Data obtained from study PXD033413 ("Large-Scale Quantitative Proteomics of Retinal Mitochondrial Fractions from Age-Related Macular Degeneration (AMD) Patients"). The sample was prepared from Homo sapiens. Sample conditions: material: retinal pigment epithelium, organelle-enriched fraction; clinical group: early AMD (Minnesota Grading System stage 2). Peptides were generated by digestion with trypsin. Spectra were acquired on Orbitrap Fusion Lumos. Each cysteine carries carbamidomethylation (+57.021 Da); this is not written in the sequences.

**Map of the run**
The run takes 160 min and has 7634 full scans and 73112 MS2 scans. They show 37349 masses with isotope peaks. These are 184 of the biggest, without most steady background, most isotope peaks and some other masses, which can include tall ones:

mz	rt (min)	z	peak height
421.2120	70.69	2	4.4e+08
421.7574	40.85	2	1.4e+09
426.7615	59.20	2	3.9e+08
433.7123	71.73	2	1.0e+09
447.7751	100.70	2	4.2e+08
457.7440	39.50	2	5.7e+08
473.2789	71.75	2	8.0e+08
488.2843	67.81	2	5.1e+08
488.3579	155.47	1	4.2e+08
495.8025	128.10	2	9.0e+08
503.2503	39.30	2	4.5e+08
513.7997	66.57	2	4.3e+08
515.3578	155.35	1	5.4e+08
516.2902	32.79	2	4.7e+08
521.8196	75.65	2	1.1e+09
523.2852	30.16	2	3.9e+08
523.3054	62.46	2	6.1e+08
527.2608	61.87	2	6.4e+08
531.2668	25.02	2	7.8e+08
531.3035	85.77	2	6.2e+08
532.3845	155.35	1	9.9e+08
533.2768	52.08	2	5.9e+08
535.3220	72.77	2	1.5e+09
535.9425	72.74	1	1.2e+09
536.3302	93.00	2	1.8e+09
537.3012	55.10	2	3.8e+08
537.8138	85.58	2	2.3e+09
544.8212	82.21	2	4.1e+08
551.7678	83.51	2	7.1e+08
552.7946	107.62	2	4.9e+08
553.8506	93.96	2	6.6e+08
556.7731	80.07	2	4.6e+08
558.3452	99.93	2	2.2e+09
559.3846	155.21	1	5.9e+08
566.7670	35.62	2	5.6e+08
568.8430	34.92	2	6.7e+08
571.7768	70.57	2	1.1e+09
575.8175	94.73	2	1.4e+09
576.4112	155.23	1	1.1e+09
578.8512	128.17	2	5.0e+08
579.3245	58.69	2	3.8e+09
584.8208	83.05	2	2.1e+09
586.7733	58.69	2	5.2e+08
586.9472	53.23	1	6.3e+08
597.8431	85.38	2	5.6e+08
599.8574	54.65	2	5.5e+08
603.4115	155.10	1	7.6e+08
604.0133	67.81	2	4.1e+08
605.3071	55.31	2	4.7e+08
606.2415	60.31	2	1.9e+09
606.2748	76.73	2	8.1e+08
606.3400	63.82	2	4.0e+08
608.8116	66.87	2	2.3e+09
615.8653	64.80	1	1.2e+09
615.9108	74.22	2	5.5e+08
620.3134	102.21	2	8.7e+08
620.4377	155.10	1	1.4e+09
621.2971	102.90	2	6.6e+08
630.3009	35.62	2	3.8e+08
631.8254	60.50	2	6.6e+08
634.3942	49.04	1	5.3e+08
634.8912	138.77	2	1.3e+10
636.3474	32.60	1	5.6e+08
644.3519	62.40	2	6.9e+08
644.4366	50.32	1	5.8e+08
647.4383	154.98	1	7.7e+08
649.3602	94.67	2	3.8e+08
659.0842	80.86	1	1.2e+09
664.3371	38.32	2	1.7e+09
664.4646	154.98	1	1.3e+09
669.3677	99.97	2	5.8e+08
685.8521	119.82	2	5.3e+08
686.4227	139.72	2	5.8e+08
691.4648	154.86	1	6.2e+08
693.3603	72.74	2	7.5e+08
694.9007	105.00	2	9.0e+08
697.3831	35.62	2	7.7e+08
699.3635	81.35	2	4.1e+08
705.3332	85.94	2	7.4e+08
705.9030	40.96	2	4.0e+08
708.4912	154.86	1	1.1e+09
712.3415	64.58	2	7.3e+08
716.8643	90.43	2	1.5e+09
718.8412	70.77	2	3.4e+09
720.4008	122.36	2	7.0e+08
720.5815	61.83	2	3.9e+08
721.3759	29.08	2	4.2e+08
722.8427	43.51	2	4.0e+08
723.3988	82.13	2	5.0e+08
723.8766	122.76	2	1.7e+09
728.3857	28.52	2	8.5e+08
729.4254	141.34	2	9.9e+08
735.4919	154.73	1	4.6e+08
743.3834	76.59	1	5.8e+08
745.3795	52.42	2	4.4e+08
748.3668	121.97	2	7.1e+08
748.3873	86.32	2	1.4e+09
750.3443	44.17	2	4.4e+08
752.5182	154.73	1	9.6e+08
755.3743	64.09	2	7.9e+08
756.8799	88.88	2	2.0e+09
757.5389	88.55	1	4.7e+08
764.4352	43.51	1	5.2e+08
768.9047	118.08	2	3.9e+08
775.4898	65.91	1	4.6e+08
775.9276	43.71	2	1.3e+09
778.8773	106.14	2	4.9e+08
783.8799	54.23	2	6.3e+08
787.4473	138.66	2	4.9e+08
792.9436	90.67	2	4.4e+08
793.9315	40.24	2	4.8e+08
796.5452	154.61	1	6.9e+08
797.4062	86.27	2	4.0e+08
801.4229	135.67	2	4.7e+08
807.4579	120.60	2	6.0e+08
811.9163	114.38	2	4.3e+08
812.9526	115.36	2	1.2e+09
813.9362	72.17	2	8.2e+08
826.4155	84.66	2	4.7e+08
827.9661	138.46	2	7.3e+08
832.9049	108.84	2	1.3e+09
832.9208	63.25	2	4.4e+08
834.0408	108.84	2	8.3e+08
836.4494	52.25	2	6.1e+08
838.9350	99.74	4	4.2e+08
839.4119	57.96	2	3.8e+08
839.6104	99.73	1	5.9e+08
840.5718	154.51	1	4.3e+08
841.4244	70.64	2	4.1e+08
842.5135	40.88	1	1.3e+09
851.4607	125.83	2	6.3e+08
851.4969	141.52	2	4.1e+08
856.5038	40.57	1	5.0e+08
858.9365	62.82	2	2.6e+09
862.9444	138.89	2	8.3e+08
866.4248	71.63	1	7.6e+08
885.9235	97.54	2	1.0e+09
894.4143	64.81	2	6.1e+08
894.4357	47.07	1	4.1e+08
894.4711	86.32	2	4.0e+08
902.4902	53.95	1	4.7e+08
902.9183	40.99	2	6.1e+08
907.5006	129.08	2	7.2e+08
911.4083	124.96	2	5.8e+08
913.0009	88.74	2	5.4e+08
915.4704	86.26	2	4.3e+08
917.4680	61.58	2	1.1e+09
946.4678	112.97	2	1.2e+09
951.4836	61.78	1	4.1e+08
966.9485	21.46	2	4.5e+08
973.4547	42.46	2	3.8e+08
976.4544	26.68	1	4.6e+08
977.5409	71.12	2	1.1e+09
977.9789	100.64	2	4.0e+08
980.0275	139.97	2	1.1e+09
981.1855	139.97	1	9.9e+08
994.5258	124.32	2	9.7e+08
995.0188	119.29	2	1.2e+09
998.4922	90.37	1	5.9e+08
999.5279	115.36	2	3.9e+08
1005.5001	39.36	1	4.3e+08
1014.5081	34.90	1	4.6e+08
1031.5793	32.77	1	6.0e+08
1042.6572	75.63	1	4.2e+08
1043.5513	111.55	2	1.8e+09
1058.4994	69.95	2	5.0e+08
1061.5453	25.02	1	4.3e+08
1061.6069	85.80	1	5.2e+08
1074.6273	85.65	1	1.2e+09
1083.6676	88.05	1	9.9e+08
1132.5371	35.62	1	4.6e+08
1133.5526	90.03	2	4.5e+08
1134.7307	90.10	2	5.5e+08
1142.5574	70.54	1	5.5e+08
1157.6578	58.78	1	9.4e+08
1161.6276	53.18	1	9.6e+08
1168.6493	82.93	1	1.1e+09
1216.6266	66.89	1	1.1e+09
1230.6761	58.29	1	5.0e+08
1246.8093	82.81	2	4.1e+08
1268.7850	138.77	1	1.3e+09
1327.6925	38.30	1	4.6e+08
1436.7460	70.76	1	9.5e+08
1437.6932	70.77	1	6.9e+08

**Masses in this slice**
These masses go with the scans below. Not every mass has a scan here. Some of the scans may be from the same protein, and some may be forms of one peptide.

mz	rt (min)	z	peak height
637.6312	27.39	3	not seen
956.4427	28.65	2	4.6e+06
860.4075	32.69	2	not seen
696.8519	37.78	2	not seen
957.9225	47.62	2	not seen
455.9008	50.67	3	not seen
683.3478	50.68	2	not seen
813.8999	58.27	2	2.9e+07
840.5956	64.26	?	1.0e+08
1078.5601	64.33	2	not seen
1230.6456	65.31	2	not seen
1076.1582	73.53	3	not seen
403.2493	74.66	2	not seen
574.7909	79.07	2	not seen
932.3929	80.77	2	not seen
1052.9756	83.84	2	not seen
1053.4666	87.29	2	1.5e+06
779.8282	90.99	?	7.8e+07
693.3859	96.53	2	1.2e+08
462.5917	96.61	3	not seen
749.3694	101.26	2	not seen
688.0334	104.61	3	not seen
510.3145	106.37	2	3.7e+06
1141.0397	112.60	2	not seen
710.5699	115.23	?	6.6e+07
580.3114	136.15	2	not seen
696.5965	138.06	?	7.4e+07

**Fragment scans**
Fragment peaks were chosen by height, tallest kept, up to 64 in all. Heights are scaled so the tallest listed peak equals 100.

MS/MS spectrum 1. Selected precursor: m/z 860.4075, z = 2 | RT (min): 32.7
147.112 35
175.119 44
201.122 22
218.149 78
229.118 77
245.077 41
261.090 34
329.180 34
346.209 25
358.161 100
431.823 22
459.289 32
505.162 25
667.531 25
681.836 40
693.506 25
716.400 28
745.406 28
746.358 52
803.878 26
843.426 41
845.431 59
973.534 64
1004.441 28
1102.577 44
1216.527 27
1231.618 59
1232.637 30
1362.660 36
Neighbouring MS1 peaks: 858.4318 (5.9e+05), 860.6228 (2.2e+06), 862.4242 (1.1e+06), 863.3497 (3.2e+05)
Proposed peptides:
1) IDEMEEKEQELQAK (secure)
Annotation:
147.112: y1+
218.149: y2+
346.209: y3+
459.289: y4+
716.400: y6+
845.431: y7+
973.534: y8+
1102.577: y9+
1231.618: y10+
1362.660: y11+
681.836: y11++
746.358: y12++
803.878: y13++
229.118: b2+
358.161: b3+
1004.441: b8+
329.180: y3-NH3+
201.122: a2+
245.077: internal-DE
261.090: internal-EM
505.162: internal-DEME

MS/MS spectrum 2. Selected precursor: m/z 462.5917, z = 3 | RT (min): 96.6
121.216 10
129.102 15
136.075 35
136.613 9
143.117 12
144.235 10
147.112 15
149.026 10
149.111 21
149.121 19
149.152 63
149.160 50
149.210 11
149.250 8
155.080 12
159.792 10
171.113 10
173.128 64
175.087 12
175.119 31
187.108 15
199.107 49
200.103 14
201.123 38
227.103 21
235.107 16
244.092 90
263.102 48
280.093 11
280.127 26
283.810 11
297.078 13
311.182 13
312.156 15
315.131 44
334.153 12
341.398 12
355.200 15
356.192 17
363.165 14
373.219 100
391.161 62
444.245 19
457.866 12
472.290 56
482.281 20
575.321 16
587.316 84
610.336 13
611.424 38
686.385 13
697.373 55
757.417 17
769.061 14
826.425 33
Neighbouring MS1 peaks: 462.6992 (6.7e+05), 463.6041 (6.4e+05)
Proposed peptides:
1) SLVDLTAVDVPTR (secure)
Annotation:
175.119: y1+
373.219: y3+
472.290: y4+
587.316: y5+
686.385: y6+
757.417: y7+
201.123: b2+
356.192: y3-NH3+
173.128: a2+
312.156: internal-DVP

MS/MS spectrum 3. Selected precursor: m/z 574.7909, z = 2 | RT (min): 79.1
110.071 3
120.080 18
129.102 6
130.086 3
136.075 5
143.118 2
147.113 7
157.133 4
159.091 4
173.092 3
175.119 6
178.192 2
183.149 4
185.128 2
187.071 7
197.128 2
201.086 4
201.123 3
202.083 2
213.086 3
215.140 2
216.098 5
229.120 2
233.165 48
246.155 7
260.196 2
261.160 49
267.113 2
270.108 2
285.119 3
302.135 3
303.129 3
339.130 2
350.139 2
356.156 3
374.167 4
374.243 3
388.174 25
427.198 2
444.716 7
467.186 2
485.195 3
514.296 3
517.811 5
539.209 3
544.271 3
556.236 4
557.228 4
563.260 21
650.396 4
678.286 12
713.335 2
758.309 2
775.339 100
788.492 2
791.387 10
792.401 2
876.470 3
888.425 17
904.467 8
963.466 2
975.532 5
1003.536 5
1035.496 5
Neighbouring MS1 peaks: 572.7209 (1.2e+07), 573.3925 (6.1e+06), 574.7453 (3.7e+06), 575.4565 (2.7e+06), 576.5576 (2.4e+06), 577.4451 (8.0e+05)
Proposed peptides:
1) LFLPDGMEAR (secure)
Annotation:
175.119: y1+
246.155: y2+
563.260: y5+
678.286: y6+
775.339: y7+
388.174: y7++
888.425: y8+
444.716: y8++
1035.496: y9+
261.160: b2+
374.243: b3+
758.309: y7-NH3+
233.165: a2+
173.092: internal-EA-CO
201.086: internal-EA
213.086: internal-PD
270.108: internal-PDG
120.080: imm(F)

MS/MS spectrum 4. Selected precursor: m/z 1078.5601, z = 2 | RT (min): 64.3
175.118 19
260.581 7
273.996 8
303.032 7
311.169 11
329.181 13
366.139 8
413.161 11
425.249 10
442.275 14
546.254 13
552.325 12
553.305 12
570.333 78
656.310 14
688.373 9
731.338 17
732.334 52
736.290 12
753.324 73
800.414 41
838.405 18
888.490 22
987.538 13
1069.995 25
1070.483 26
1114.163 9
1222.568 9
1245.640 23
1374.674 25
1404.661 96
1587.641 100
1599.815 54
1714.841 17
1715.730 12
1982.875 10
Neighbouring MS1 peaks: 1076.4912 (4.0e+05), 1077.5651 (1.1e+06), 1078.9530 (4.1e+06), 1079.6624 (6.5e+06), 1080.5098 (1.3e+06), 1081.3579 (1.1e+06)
Proposed peptides:
1) VTQLDPKEEEVSLQGINTR (probable)
Annotation:
175.118: y1+
688.373: y6+
888.490: y8+
987.538: y9+
1245.640: y11+
1374.674: y12+
1599.815: y14+
800.414: y14++
1714.841: y15+
329.181: b3+
311.169: b3-H2O+
Another precursor seems to contribute: SQHERDPWYSWDQPGLR, charge 2, m/z 1079.00; its peaks: y4+ 442.275, y5+ 570.333, b6+ 753.324, y11+ 1404.661, b12+ 1587.641, b16+ 1982.875

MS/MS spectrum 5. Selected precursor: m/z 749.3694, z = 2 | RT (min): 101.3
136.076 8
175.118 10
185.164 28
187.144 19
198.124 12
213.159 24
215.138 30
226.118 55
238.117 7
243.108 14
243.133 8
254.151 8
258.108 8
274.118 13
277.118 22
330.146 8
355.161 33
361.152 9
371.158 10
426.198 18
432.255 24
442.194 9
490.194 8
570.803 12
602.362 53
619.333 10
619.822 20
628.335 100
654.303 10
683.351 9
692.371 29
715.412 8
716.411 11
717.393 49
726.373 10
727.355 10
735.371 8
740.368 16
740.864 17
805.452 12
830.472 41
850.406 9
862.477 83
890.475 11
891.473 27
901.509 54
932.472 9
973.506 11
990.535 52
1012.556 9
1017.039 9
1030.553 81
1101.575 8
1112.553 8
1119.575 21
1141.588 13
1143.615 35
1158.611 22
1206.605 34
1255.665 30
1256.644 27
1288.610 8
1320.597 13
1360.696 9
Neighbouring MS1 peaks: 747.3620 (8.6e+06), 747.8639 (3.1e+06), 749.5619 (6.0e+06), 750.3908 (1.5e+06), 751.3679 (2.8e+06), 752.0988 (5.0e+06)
Proposed peptides:
1) GSFSEQGINE[+14.0157]FLR (probable)
Annotation:
175.118: y1+
692.371: y5+
805.452: y6+
862.477: y7+
990.535: y8+
1119.575: y9+
1206.605: y10+
973.506: y8-NH3+
1101.575: y9-H2O+
274.118: b3-H2O+
361.152: b4-H2O+
490.194: b5-H2O+
740.368: precursor-H2O++
740.864: precursor-H2O++ 13C

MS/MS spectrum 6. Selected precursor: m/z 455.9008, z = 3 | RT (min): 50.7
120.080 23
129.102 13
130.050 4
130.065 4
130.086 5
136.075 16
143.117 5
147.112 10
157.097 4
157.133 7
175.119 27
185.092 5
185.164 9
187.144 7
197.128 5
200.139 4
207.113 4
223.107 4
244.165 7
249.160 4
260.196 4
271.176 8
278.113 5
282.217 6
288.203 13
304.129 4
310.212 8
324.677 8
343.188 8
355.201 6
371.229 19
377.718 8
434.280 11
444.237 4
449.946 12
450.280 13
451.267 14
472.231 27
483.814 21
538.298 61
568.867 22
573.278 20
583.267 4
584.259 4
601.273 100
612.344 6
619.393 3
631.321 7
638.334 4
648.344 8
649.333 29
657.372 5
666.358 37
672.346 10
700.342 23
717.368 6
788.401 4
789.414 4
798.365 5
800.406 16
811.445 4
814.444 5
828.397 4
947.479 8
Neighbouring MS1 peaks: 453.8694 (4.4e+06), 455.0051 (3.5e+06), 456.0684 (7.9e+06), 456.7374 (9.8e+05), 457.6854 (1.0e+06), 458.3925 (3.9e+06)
Proposed peptides:
1) RWEEVQSYIR (secure)
Annotation:
175.119: y1+
288.203: y2+
451.267: y3+
538.298: y4+
666.358: y5+
343.188: b2+
472.231: b3+
601.273: b4+
700.342: b5+
828.397: b6+
271.176: y2-NH3+
648.344: y5-H2O+
649.333: y5-NH3+
324.677: y5-H2O++
583.267: b4-H2O+
444.237: a3+
573.278: a4+
672.346: a5+
800.406: a6+
136.075: imm(Y)

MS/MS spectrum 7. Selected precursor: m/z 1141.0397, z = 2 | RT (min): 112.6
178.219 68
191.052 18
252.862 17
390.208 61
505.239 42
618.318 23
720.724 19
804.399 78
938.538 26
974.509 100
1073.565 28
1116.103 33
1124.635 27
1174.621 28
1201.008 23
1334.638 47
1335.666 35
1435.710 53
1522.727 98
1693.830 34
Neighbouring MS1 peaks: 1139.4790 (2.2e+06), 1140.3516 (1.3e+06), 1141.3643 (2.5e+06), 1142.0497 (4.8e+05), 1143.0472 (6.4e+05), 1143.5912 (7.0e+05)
Proposed peptides:
1) VASEDSGLSTCTVGLWIDAGSR (probable)
Annotation:
390.208: y4+
505.239: y5+
618.318: y6+
804.399: y7+
974.509: y9+
1073.565: y10+
1174.621: y11+
1334.638: y12+
1435.710: y13+
1522.727: y14+

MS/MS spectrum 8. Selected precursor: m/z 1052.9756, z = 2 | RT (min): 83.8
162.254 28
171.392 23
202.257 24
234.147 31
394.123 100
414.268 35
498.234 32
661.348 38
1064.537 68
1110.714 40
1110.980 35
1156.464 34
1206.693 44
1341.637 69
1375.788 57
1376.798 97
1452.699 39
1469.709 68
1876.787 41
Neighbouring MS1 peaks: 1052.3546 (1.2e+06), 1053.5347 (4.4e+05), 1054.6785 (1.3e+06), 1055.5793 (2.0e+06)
Proposed peptides:
1) YDDIEGANYFQQANELSK (probable)
Annotation:
234.147: y2+
661.348: y6+
1064.537: y9+
1341.637: y11+
1469.709: y13+
394.123: b3+

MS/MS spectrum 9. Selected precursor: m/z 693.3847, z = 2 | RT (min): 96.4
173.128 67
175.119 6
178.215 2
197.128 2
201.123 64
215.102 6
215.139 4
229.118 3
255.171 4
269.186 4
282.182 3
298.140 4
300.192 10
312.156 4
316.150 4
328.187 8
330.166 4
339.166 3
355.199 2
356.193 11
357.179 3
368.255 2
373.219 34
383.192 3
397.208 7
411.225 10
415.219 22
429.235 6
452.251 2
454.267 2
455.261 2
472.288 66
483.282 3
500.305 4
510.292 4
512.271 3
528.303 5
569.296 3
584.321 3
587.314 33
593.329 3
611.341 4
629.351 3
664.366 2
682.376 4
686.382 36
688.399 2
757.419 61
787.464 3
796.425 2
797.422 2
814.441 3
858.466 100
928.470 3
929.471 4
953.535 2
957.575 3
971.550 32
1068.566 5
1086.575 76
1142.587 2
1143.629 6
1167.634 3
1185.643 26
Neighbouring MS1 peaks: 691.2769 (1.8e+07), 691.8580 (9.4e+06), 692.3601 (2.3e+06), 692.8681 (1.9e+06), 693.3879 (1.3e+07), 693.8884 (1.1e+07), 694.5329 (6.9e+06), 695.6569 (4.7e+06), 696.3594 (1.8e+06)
Same neutral mass as scan 2, at another charge and at about the same time. Recurring here: scan 2's b2+, y1+, y3+, y4+, y5+, y6+ and y7+.
Proposed peptides:
1) SLVDLTAVDVPTR (secure)
Annotation:
175.119: y1+
373.219: y3+
472.288: y4+
587.314: y5+
686.382: y6+
757.419: y7+
858.466: y8+
971.550: y9+
1086.575: y10+
1185.643: y11+
593.329: y11++
201.123: b2+
300.192: b3+
415.219: b4+
528.303: b5+
629.351: b6+
356.193: y3-NH3+
455.261: y4-NH3+
953.535: y9-H2O+
1068.566: y10-H2O+
1167.634: y11-H2O+
584.321: y11-H2O++
282.182: b3-H2O+
397.208: b4-H2O+
510.292: b5-H2O+
611.341: b6-H2O+
682.376: b7-H2O+
173.128: a2+
500.305: a5+
197.128: internal-VP
215.102: internal-VD
215.139: internal-LT
229.118: internal-DL
312.156: internal-DVP
328.187: internal-LVD
330.166: internal-DLT
411.225: internal-VDVP
429.235: internal-VDLT

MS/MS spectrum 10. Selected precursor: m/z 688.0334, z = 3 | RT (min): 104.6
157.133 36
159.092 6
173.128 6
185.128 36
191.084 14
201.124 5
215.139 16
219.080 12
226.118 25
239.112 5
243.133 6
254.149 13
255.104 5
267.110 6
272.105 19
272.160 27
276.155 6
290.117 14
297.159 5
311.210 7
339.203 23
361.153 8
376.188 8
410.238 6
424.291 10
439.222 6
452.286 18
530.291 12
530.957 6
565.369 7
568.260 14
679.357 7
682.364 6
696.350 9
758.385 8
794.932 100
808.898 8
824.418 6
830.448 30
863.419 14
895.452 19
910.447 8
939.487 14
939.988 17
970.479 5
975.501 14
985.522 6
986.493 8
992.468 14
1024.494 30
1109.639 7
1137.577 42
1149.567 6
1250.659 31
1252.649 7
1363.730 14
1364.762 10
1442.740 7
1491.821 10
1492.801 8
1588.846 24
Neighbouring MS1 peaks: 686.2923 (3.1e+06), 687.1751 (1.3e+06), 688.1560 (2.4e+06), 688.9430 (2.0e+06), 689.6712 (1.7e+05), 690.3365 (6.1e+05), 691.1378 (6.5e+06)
Proposed peptides:
1) IASMAPGALLLEAQKEYEK (secure)
Annotation:
276.155: y2+
439.222: y3+
568.260: y4+
696.350: y5+
824.418: y6+
895.452: y7+
1024.494: y8+
1137.577: y9+
1250.659: y10+
1363.730: y11+
1588.846: y14+
794.932: y14++
830.448: y15++
939.487: y17++
185.128: b2+
272.160: b3+
254.149: b3-H2O+
157.133: a2+
191.084: internal-SM-CO
215.139: internal-LE-CO
219.080: internal-SM
226.118: internal-APG
243.133: internal-LE
272.105: internal-ASM-H2O
290.117: internal-ASM
339.203: internal-PGAL
361.153: internal-ASMA
452.286: internal-PGALL
565.369: internal-PGALLL
939.988: y17++ 13C

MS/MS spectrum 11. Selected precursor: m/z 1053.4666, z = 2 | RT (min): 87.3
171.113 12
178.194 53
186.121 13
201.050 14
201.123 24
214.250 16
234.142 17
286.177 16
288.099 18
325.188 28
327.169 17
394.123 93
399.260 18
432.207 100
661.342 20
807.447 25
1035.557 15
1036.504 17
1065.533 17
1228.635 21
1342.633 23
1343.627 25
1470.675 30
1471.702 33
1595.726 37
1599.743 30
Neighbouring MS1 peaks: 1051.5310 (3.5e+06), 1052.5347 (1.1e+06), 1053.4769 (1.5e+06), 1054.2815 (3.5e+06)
Proposed peptides:
1) YDDIEGANYFQQ[+0.9840]ANELSK (outside chance)
2) YDDIEGANYFQ[+0.9840]QANELSK (outside chance)
3) YDDIEGANYFQQAN[+0.9840]ELSK (outside chance)
4) YDDIEGAN[+0.9840]YFQQANELSK (outside chance)
Positional isomers that this scan does not fully resolve.
Annotation for the first candidate:
234.142: y2+
661.342: y6+
1065.533: y9+
1342.633: y11+
1470.675: y13+
1599.743: y14+
394.123: b3+
1343.627: y11+ 13C

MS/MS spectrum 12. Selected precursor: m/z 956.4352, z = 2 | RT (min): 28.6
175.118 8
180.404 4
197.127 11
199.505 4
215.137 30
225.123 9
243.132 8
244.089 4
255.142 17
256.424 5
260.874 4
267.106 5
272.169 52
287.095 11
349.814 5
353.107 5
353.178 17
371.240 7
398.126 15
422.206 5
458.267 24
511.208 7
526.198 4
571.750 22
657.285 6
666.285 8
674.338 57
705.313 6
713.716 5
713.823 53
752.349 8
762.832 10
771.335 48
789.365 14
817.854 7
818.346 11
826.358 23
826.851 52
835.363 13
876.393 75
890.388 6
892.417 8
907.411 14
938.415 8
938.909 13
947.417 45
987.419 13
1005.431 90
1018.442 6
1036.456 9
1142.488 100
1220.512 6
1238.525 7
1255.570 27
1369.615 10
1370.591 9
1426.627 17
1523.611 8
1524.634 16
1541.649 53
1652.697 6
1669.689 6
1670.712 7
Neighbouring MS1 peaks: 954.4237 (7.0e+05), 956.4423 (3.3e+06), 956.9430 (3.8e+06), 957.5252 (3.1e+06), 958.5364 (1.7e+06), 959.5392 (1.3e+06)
Proposed peptides:
1) EIQN[+0.9840]GNLHESDSESVPR (secure)
Annotation:
175.118: y1+
272.169: y2+
371.240: y3+
458.267: y4+
674.338: y6+
789.365: y7+
876.393: y8+
1005.431: y9+
1142.488: y10+
571.750: y10++
1255.570: y11+
1369.615: y12+
1426.627: y13+
713.823: y13++
1541.649: y14+
771.335: y14++
1669.689: y15+
835.363: y15++
243.132: b2+
657.285: b6+
907.411: b8+
1036.456: b9+
1238.525: b11+
255.142: y2-NH3+
987.419: y9-H2O+
705.313: y13-NH3++
1524.634: y14-NH3+
762.832: y14-NH3++
1652.697: y15-NH3+
826.358: y15-H2O++
826.851: y15-NH3++
225.123: b2-H2O+
353.178: b3-H2O+
526.198: b5-NH3+
752.349: b7-H2O+
890.388: b8-NH3+
1018.442: b9-H2O+
1220.512: b11-H2O+
1523.611: b14-H2O+
215.137: a2+
947.417: precursor-H2O++
197.127: internal-VP
244.089: internal-QN[+0.9840]
267.106: internal-HE
287.095: internal-N[+0.9840]GN
422.206: internal-GNLH

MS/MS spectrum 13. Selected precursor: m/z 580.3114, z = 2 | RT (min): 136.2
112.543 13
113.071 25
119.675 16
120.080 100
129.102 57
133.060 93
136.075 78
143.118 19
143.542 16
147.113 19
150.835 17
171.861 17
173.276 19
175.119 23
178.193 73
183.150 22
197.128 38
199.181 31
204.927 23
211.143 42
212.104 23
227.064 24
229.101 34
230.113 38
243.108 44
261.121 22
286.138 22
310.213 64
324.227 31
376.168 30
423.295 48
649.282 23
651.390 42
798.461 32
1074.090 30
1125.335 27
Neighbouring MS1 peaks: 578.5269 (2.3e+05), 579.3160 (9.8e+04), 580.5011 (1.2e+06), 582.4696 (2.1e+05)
Proposed peptides:
1) VPIIPMFTQN (secure)
Annotation:
133.060: y1+
261.121: y2+
197.128: b2+
310.213: b3+
423.295: b4+
651.390: b6+
798.461: b7+
243.108: y2-H2O+
324.227: internal-PII
376.168: internal-PMF
120.080: imm(F)

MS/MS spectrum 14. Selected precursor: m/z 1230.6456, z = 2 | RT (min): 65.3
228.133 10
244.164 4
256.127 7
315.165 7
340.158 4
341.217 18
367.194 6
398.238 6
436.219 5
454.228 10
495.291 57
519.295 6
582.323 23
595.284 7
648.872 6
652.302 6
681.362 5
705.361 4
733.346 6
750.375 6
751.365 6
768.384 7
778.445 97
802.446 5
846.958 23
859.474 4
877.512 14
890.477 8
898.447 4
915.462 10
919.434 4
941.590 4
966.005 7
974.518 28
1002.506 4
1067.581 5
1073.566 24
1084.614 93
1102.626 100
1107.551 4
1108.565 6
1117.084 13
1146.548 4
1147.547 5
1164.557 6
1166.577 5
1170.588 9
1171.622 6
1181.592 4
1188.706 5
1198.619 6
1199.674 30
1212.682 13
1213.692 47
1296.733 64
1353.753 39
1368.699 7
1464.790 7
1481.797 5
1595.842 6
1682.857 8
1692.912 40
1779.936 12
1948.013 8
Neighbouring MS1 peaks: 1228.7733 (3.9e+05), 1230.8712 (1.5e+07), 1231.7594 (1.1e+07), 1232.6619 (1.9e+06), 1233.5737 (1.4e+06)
Proposed peptides:
1) NLSPTPASPNQGPPPQVPVSPGPPK (secure)
Annotation:
244.164: y2+
341.217: y3+
398.238: y4+
495.291: y5+
582.323: y6+
778.445: y8+
877.512: y9+
1102.626: y11+
1199.674: y12+
1296.733: y13+
648.872: y13++
1353.753: y14+
1481.797: y15+
1595.842: y16+
1692.912: y17+
846.958: y17++
890.477: y18++
1948.013: y20+
974.518: y20++
1073.566: y22++
1117.084: y23++
228.133: b2+
315.165: b3+
681.362: b7+
768.384: b8+
1107.551: b11+
1164.557: b12+
1682.857: b17+
1779.936: b18+
1084.614: y11-H2O+
1464.790: y15-NH3+
966.005: y20-NH3++
1108.565: y23-NH3++
750.375: b8-H2O+
751.365: b8-NH3+
1146.548: b12-H2O+
1147.547: b12-NH3+
256.127: internal-PAS
340.158: internal-PNQ
367.194: internal-PTPA
454.228: internal-PTPAS
519.295: internal-PPPQV
595.284: internal-PASPNQ

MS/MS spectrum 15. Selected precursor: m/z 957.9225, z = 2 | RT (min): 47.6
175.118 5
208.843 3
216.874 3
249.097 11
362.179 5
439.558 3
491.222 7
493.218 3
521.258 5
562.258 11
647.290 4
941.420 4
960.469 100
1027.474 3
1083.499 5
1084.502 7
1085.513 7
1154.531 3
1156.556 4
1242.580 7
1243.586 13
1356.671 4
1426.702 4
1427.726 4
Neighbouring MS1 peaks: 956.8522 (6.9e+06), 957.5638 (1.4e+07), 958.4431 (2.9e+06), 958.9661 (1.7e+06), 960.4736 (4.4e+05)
Proposed peptides: no reliable match

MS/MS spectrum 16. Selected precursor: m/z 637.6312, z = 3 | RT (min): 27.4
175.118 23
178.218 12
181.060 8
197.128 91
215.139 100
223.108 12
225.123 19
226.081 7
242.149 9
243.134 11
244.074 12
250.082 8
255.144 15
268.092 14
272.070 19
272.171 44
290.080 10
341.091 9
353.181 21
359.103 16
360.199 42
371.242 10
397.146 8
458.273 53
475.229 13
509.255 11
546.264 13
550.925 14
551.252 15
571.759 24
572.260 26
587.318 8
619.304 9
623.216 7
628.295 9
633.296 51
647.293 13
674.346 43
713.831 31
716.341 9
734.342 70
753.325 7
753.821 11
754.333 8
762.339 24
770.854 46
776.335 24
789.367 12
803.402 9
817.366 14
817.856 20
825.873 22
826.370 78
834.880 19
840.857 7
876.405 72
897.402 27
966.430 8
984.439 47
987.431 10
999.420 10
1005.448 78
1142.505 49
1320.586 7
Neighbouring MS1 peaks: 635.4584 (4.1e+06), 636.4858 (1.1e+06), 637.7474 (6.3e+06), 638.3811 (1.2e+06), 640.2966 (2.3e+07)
Against scan 12, this peptide measures about 0.98 Da lighter. Shared peaks include that scan's y4+, y6+, y7+, y8+, y9+, y10+, y10++ and y13++. Moved by the same mass, divided by the ion's charge: that scan's y14++ to 770.854, y15++ to 834.880.
Proposed peptides:
1) EIQNGNLHESDSESVPR (secure)
Annotation:
175.118: y1+
272.171: y2+
371.242: y3+
458.273: y4+
587.318: y5+
674.346: y6+
789.367: y7+
876.405: y8+
1005.448: y9+
1142.505: y10+
571.759: y10++
628.295: y11++
713.831: y13++
770.854: y14++
834.880: y15++
243.134: b2+
255.144: y2-NH3+
987.431: y9-H2O+
762.339: y14-NH3++
825.873: y15-H2O++
826.370: y15-NH3++
225.123: b2-H2O+
353.181: b3-H2O+
215.139: a2+
197.128: internal-VP
242.149: internal-IQ
572.260: y10++ 13C

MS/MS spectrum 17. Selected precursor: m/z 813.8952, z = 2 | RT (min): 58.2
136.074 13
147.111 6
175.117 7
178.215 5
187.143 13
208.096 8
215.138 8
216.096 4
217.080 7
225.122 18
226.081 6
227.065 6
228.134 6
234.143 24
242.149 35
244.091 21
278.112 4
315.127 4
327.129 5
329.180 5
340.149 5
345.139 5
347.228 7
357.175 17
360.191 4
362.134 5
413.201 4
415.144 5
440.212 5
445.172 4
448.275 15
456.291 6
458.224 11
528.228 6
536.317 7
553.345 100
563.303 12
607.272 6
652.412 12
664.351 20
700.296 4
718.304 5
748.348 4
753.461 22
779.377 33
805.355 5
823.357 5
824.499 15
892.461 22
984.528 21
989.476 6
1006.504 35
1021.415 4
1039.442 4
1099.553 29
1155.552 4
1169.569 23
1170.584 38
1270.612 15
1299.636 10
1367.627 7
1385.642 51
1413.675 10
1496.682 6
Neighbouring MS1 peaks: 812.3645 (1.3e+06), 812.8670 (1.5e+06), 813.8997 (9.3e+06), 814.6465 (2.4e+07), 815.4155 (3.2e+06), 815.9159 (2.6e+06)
Proposed peptides:
1) LQDTYNLDTDTISK (secure)
Annotation:
147.111: y1+
234.143: y2+
347.228: y3+
448.275: y4+
563.303: y5+
664.351: y6+
779.377: y7+
892.461: y8+
1006.504: y9+
1169.569: y10+
1270.612: y11+
1385.642: y12+
242.149: b2+
357.175: b3+
458.224: b4+
989.476: y9-NH3+
1367.627: y12-H2O+
1496.682: y13-NH3+
748.348: y13-H2O++
225.122: b2-NH3+
340.149: b3-NH3+
440.212: b4-H2O+
718.304: b6-NH3+
329.180: a3+
216.096: internal-QD-CO
217.080: internal-DT
228.134: internal-NL
244.091: internal-QD
278.112: internal-YN
327.129: internal-QDT-H2O
345.139: internal-QDT
136.074: imm(Y)
Another precursor seems to contribute: TLNEADCATVPPAIR, charge 2, m/z 814.41; its peaks: y1+ 175.117, b2+ 215.138, y4+ 456.291, y5+ 553.345, y6+ 652.412, y7+ 753.461, y8+ 824.499, y9+ 984.528, y10+ 1099.553, y11+ 1170.584, y12+ 1299.636, y13+ 1413.675

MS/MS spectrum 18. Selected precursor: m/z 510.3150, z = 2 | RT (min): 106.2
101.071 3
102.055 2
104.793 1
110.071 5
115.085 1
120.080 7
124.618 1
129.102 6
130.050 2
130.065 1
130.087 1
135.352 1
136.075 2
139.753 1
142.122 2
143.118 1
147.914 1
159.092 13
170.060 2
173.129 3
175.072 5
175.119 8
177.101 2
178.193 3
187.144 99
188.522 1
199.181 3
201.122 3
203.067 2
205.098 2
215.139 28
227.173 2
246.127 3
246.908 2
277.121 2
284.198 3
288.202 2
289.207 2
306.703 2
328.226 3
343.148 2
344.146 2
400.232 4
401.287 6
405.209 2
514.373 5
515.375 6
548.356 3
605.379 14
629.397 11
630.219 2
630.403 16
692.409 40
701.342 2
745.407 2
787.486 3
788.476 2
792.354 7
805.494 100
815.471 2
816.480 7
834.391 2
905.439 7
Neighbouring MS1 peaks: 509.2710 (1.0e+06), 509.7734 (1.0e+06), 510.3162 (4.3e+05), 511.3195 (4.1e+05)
Proposed peptides:
1) TILSGFIIR (secure)
Annotation:
175.119: y1+
288.202: y2+
401.287: y3+
548.356: y4+
605.379: y5+
692.409: y6+
805.494: y7+
215.139: b2+
328.226: b3+
787.486: y7-H2O+
187.144: a2+
173.129: internal-LS-CO
177.101: internal-GF-CO
199.181: internal-IL-CO
201.122: internal-LS
205.098: internal-GF
227.173: internal-IL
120.080: imm(F)

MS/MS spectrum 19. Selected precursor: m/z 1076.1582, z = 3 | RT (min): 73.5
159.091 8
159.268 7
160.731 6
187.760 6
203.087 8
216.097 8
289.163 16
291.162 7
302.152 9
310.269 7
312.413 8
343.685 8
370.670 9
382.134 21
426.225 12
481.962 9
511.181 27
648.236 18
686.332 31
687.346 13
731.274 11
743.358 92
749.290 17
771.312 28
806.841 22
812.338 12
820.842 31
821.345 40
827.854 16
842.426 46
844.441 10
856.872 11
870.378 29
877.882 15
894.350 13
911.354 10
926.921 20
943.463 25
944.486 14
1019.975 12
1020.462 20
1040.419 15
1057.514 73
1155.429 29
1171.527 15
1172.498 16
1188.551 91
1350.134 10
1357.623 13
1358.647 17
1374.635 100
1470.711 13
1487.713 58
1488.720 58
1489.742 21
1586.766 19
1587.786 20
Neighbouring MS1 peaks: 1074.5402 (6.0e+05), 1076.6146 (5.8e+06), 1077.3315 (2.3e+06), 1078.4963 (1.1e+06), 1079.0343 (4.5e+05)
Proposed peptides:
1) DEHEHTYQDKEEVVLWMNTVGPYHNR (secure)
Annotation:
289.163: y2+
426.225: y3+
686.332: y5+
743.358: y6+
842.426: y7+
943.463: y8+
1057.514: y9+
1188.551: y10+
1374.635: y11+
1487.713: y12+
1586.766: y13+
1358.647: y22++
382.134: b3+
511.181: b4+
648.236: b5+
749.290: b6+
1040.419: b8+
1155.429: b9+
771.312: b12++
820.842: b13++
870.378: b14++
926.921: b15++
1019.975: b16++
1171.527: y10-NH3+
1357.623: y11-NH3+
1470.711: y12-NH3+
1350.134: y22-NH3++
731.274: b6-H2O+
894.350: b7-H2O+
812.338: b13-NH3++
216.097: internal-NT
159.091: imm(W)
821.345: b13++ 13C
1488.720: y12+ 13C

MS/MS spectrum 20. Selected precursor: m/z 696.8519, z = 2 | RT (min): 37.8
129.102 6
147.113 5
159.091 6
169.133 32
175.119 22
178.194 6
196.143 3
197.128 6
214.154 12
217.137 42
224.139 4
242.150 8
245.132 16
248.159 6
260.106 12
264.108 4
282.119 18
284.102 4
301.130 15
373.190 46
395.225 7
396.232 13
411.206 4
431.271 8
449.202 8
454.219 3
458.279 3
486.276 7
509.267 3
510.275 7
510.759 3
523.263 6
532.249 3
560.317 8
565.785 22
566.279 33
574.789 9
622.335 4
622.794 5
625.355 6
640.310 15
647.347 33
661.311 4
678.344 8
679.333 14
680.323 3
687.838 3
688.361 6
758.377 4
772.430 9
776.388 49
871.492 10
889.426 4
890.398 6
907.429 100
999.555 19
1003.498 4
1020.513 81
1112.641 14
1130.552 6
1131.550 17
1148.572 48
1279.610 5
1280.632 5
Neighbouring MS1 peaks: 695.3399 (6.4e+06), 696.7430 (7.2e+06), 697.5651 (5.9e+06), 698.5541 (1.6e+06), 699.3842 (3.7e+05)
Proposed peptides:
1) LMQLMESEQKR (secure)
Annotation:
175.119: y1+
431.271: y3+
560.317: y4+
647.347: y5+
776.388: y6+
907.429: y7+
454.219: y7++
1020.513: y8+
510.759: y8++
1148.572: y9+
574.789: y9++
1279.610: y10+
640.310: y10++
245.132: b2+
373.190: b3+
486.276: b4+
758.377: y6-H2O+
889.426: y7-H2O+
890.398: y7-NH3+
1130.552: y9-H2O+
1131.550: y9-NH3+
565.785: y9-H2O++
566.279: y9-NH3++
217.137: a2+
458.279: a4+
214.154: internal-QL-CO
242.150: internal-QL
260.106: internal-MQ

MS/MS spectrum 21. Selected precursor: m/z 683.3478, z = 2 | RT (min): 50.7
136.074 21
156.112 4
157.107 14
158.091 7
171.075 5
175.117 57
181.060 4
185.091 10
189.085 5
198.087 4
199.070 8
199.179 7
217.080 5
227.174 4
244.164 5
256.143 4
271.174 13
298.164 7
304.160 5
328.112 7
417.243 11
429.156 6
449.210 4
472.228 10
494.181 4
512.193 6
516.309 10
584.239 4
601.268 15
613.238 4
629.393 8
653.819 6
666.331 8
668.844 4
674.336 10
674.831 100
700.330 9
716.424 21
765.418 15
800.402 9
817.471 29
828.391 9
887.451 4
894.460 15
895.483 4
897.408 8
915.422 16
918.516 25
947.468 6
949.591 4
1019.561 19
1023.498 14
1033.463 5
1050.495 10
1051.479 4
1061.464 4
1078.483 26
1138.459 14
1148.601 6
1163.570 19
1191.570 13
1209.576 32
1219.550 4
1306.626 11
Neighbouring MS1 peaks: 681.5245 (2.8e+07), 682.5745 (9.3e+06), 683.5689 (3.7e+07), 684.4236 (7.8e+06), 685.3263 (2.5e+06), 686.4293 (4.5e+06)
Same neutral mass as scan 6, in a different charge state and at about the same time. Shared peaks include scan 6's b3+, b4+, b5+, b6+ and y1+.
Proposed peptides:
1) RWEEVQSYIR (secure)
Annotation:
175.117: y1+
765.418: y6+
894.460: y7+
1023.498: y8+
1209.576: y9+
472.228: b3+
601.268: b4+
700.330: b5+
828.391: b6+
915.422: b7+
1078.483: b8+
1191.570: b9+
157.107: y1-H2O+
158.091: y1-NH3+
271.174: y2-NH3+
584.239: b4-NH3+
897.408: b7-H2O+
449.210: b7-H2O++
1061.464: b8-NH3+
800.402: a6+
1050.495: a8+
1163.570: a9+
674.336: precursor-H2O++
674.831: precursor-NH3++
136.074: imm(Y)

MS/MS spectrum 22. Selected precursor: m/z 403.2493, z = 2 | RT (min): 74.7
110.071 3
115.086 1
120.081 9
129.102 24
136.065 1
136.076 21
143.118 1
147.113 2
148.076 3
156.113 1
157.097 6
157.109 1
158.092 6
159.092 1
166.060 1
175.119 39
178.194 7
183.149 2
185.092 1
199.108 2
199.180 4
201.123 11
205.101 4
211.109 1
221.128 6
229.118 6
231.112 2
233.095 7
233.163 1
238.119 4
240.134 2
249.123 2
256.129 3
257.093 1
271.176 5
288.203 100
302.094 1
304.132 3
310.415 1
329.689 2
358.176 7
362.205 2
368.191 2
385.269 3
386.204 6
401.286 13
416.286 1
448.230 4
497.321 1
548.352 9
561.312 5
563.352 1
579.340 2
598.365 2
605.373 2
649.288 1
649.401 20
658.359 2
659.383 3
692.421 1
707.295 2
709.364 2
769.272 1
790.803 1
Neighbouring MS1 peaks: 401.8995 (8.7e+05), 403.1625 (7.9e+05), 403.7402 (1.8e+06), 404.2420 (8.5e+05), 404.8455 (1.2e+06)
Proposed peptides:
1) GVTFLLR (favoured)
Annotation:
175.119: y1+
288.203: y2+
401.286: y3+
548.352: y4+
649.401: y5+
157.097: b2+
157.109: y1-H2O+
158.092: y1-NH3+
271.176: y2-NH3+
240.134: b3-H2O+
129.102: a2+
201.123: internal-VT
221.128: internal-TF-CO
231.112: internal-TF-H2O
249.123: internal-TF
362.205: internal-TFL
120.081: imm(F)

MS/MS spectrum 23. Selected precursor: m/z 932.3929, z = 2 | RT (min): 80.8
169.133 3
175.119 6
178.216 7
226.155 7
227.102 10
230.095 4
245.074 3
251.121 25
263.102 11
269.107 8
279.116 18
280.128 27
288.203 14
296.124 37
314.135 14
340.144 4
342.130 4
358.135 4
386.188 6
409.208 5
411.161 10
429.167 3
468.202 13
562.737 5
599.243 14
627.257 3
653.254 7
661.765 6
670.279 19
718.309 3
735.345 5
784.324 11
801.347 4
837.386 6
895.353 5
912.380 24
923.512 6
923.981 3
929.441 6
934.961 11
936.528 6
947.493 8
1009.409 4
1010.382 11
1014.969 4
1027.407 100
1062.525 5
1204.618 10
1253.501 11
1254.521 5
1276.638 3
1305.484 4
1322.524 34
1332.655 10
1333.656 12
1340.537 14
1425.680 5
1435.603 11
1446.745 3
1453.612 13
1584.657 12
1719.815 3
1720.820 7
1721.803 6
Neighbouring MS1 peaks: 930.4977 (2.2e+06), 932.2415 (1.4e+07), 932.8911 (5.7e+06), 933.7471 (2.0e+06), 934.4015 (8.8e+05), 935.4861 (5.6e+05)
Proposed peptides:
1) HMAQMANQDPESIMFN (secure)
Annotation:
280.128: y2+
837.386: y7+
269.107: b2+
340.144: b3+
468.202: b4+
599.243: b5+
670.279: b6+
784.324: b7+
912.380: b8+
1027.407: b9+
562.737: b10++
1253.501: b11+
627.257: b11++
1340.537: b12+
1453.612: b13+
1584.657: b14+
263.102: y2-NH3+
653.254: b6-NH3+
895.353: b8-NH3+
1010.382: b9-NH3+
1322.524: b12-H2O+
661.765: b12-H2O++
1435.603: b13-H2O+
718.309: b13-H2O++
227.102: internal-PE
251.121: internal-MF-CO
279.116: internal-MF
296.124: internal-PES-H2O
314.135: internal-PES
342.130: internal-DPE
358.135: internal-NQD
Another precursor seems to contribute: CPKPVIAAVHGGCIGGGVDLVTACDIR, charge 3, m/z 931.47; its peaks: y1+ 175.119, y2+ 288.203, b3+ 386.188, y6+ 735.345, b9+ 936.528, y8+ 947.493, y9+ 1062.525, y13+ 1332.655, y17+ 1719.815

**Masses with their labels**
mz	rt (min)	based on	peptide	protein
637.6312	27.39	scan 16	EIQNGNLHESDSESVPR	KTN1
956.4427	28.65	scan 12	EIQN[+0.9840]GNLHESDSESVPR	KTN1
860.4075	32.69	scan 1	IDEMEEKEQELQAK	SLMAP
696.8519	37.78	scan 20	LMQLMESEQKR	KTN1
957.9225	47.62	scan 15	unknown	-
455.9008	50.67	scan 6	RWEEVQSYIR	KTN1
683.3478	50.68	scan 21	RWEEVQSYIR	KTN1
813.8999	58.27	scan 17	LQDTYNLDTDTISK	P4HA1
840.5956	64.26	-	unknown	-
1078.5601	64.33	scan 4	VTQLDPKEEEVSLQGINTR	WASF2
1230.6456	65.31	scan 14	NLSPTPASPNQGPPPQVPVSPGPPK	LNPK
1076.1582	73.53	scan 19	DEHEHTYQDKEEVVLWMNTVGPYHNR	TM9SF3
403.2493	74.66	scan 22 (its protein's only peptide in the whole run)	GVTFLLR (uncertain)	A1BG, if the peptide is right (rests on one peptide)
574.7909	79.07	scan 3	LFLPDGMEAR	SLMAP
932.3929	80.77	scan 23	HMAQMANQDPESIMFN	CLCN4
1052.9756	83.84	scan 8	YDDIEGANYFQQANELSK	NDUFS1
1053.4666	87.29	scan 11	YDDIEGANYFQQ[+0.9840]ANELSK (site uncertain)	NDUFS1
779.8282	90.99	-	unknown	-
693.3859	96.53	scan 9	SLVDLTAVDVPTR	NDUFS3
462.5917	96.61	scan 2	SLVDLTAVDVPTR	NDUFS3
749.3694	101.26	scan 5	GSFSEQGINE[+14.0157]FLR	PDIA6
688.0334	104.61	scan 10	IASMAPGALLLEAQKEYEK	VPS16
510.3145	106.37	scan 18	TILSGFIIR	CLCN4 (or a close relative)
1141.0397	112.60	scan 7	VASEDSGLSTCTVGLWIDAGSR	PMPCB
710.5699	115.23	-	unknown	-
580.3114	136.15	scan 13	VPIIPMFTQN	TMEM68
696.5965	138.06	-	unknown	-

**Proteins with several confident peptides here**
- Scans 1 and 3: 2 peptides of Sarcolemmal membrane-associated protein (SLMAP, Q14BN4). These scans cover residues 127-136 and 346-359 of its 828 residues.
- Scans 6, 12, 16, 20 and 21: 3 peptides of Kinectin (KTN1, Q86UP2). These scans cover residues 66-82, 496-505 and 550-560 of its 1357 residues.
- Scans 18 and 23: 2 peptides of H(+)/Cl(-) exchange transporter 4 (CLCN4, P51793). These scans cover residues 188-196 and 745-760 of its 760 residues. 1 of the peptides could also come from a close relative.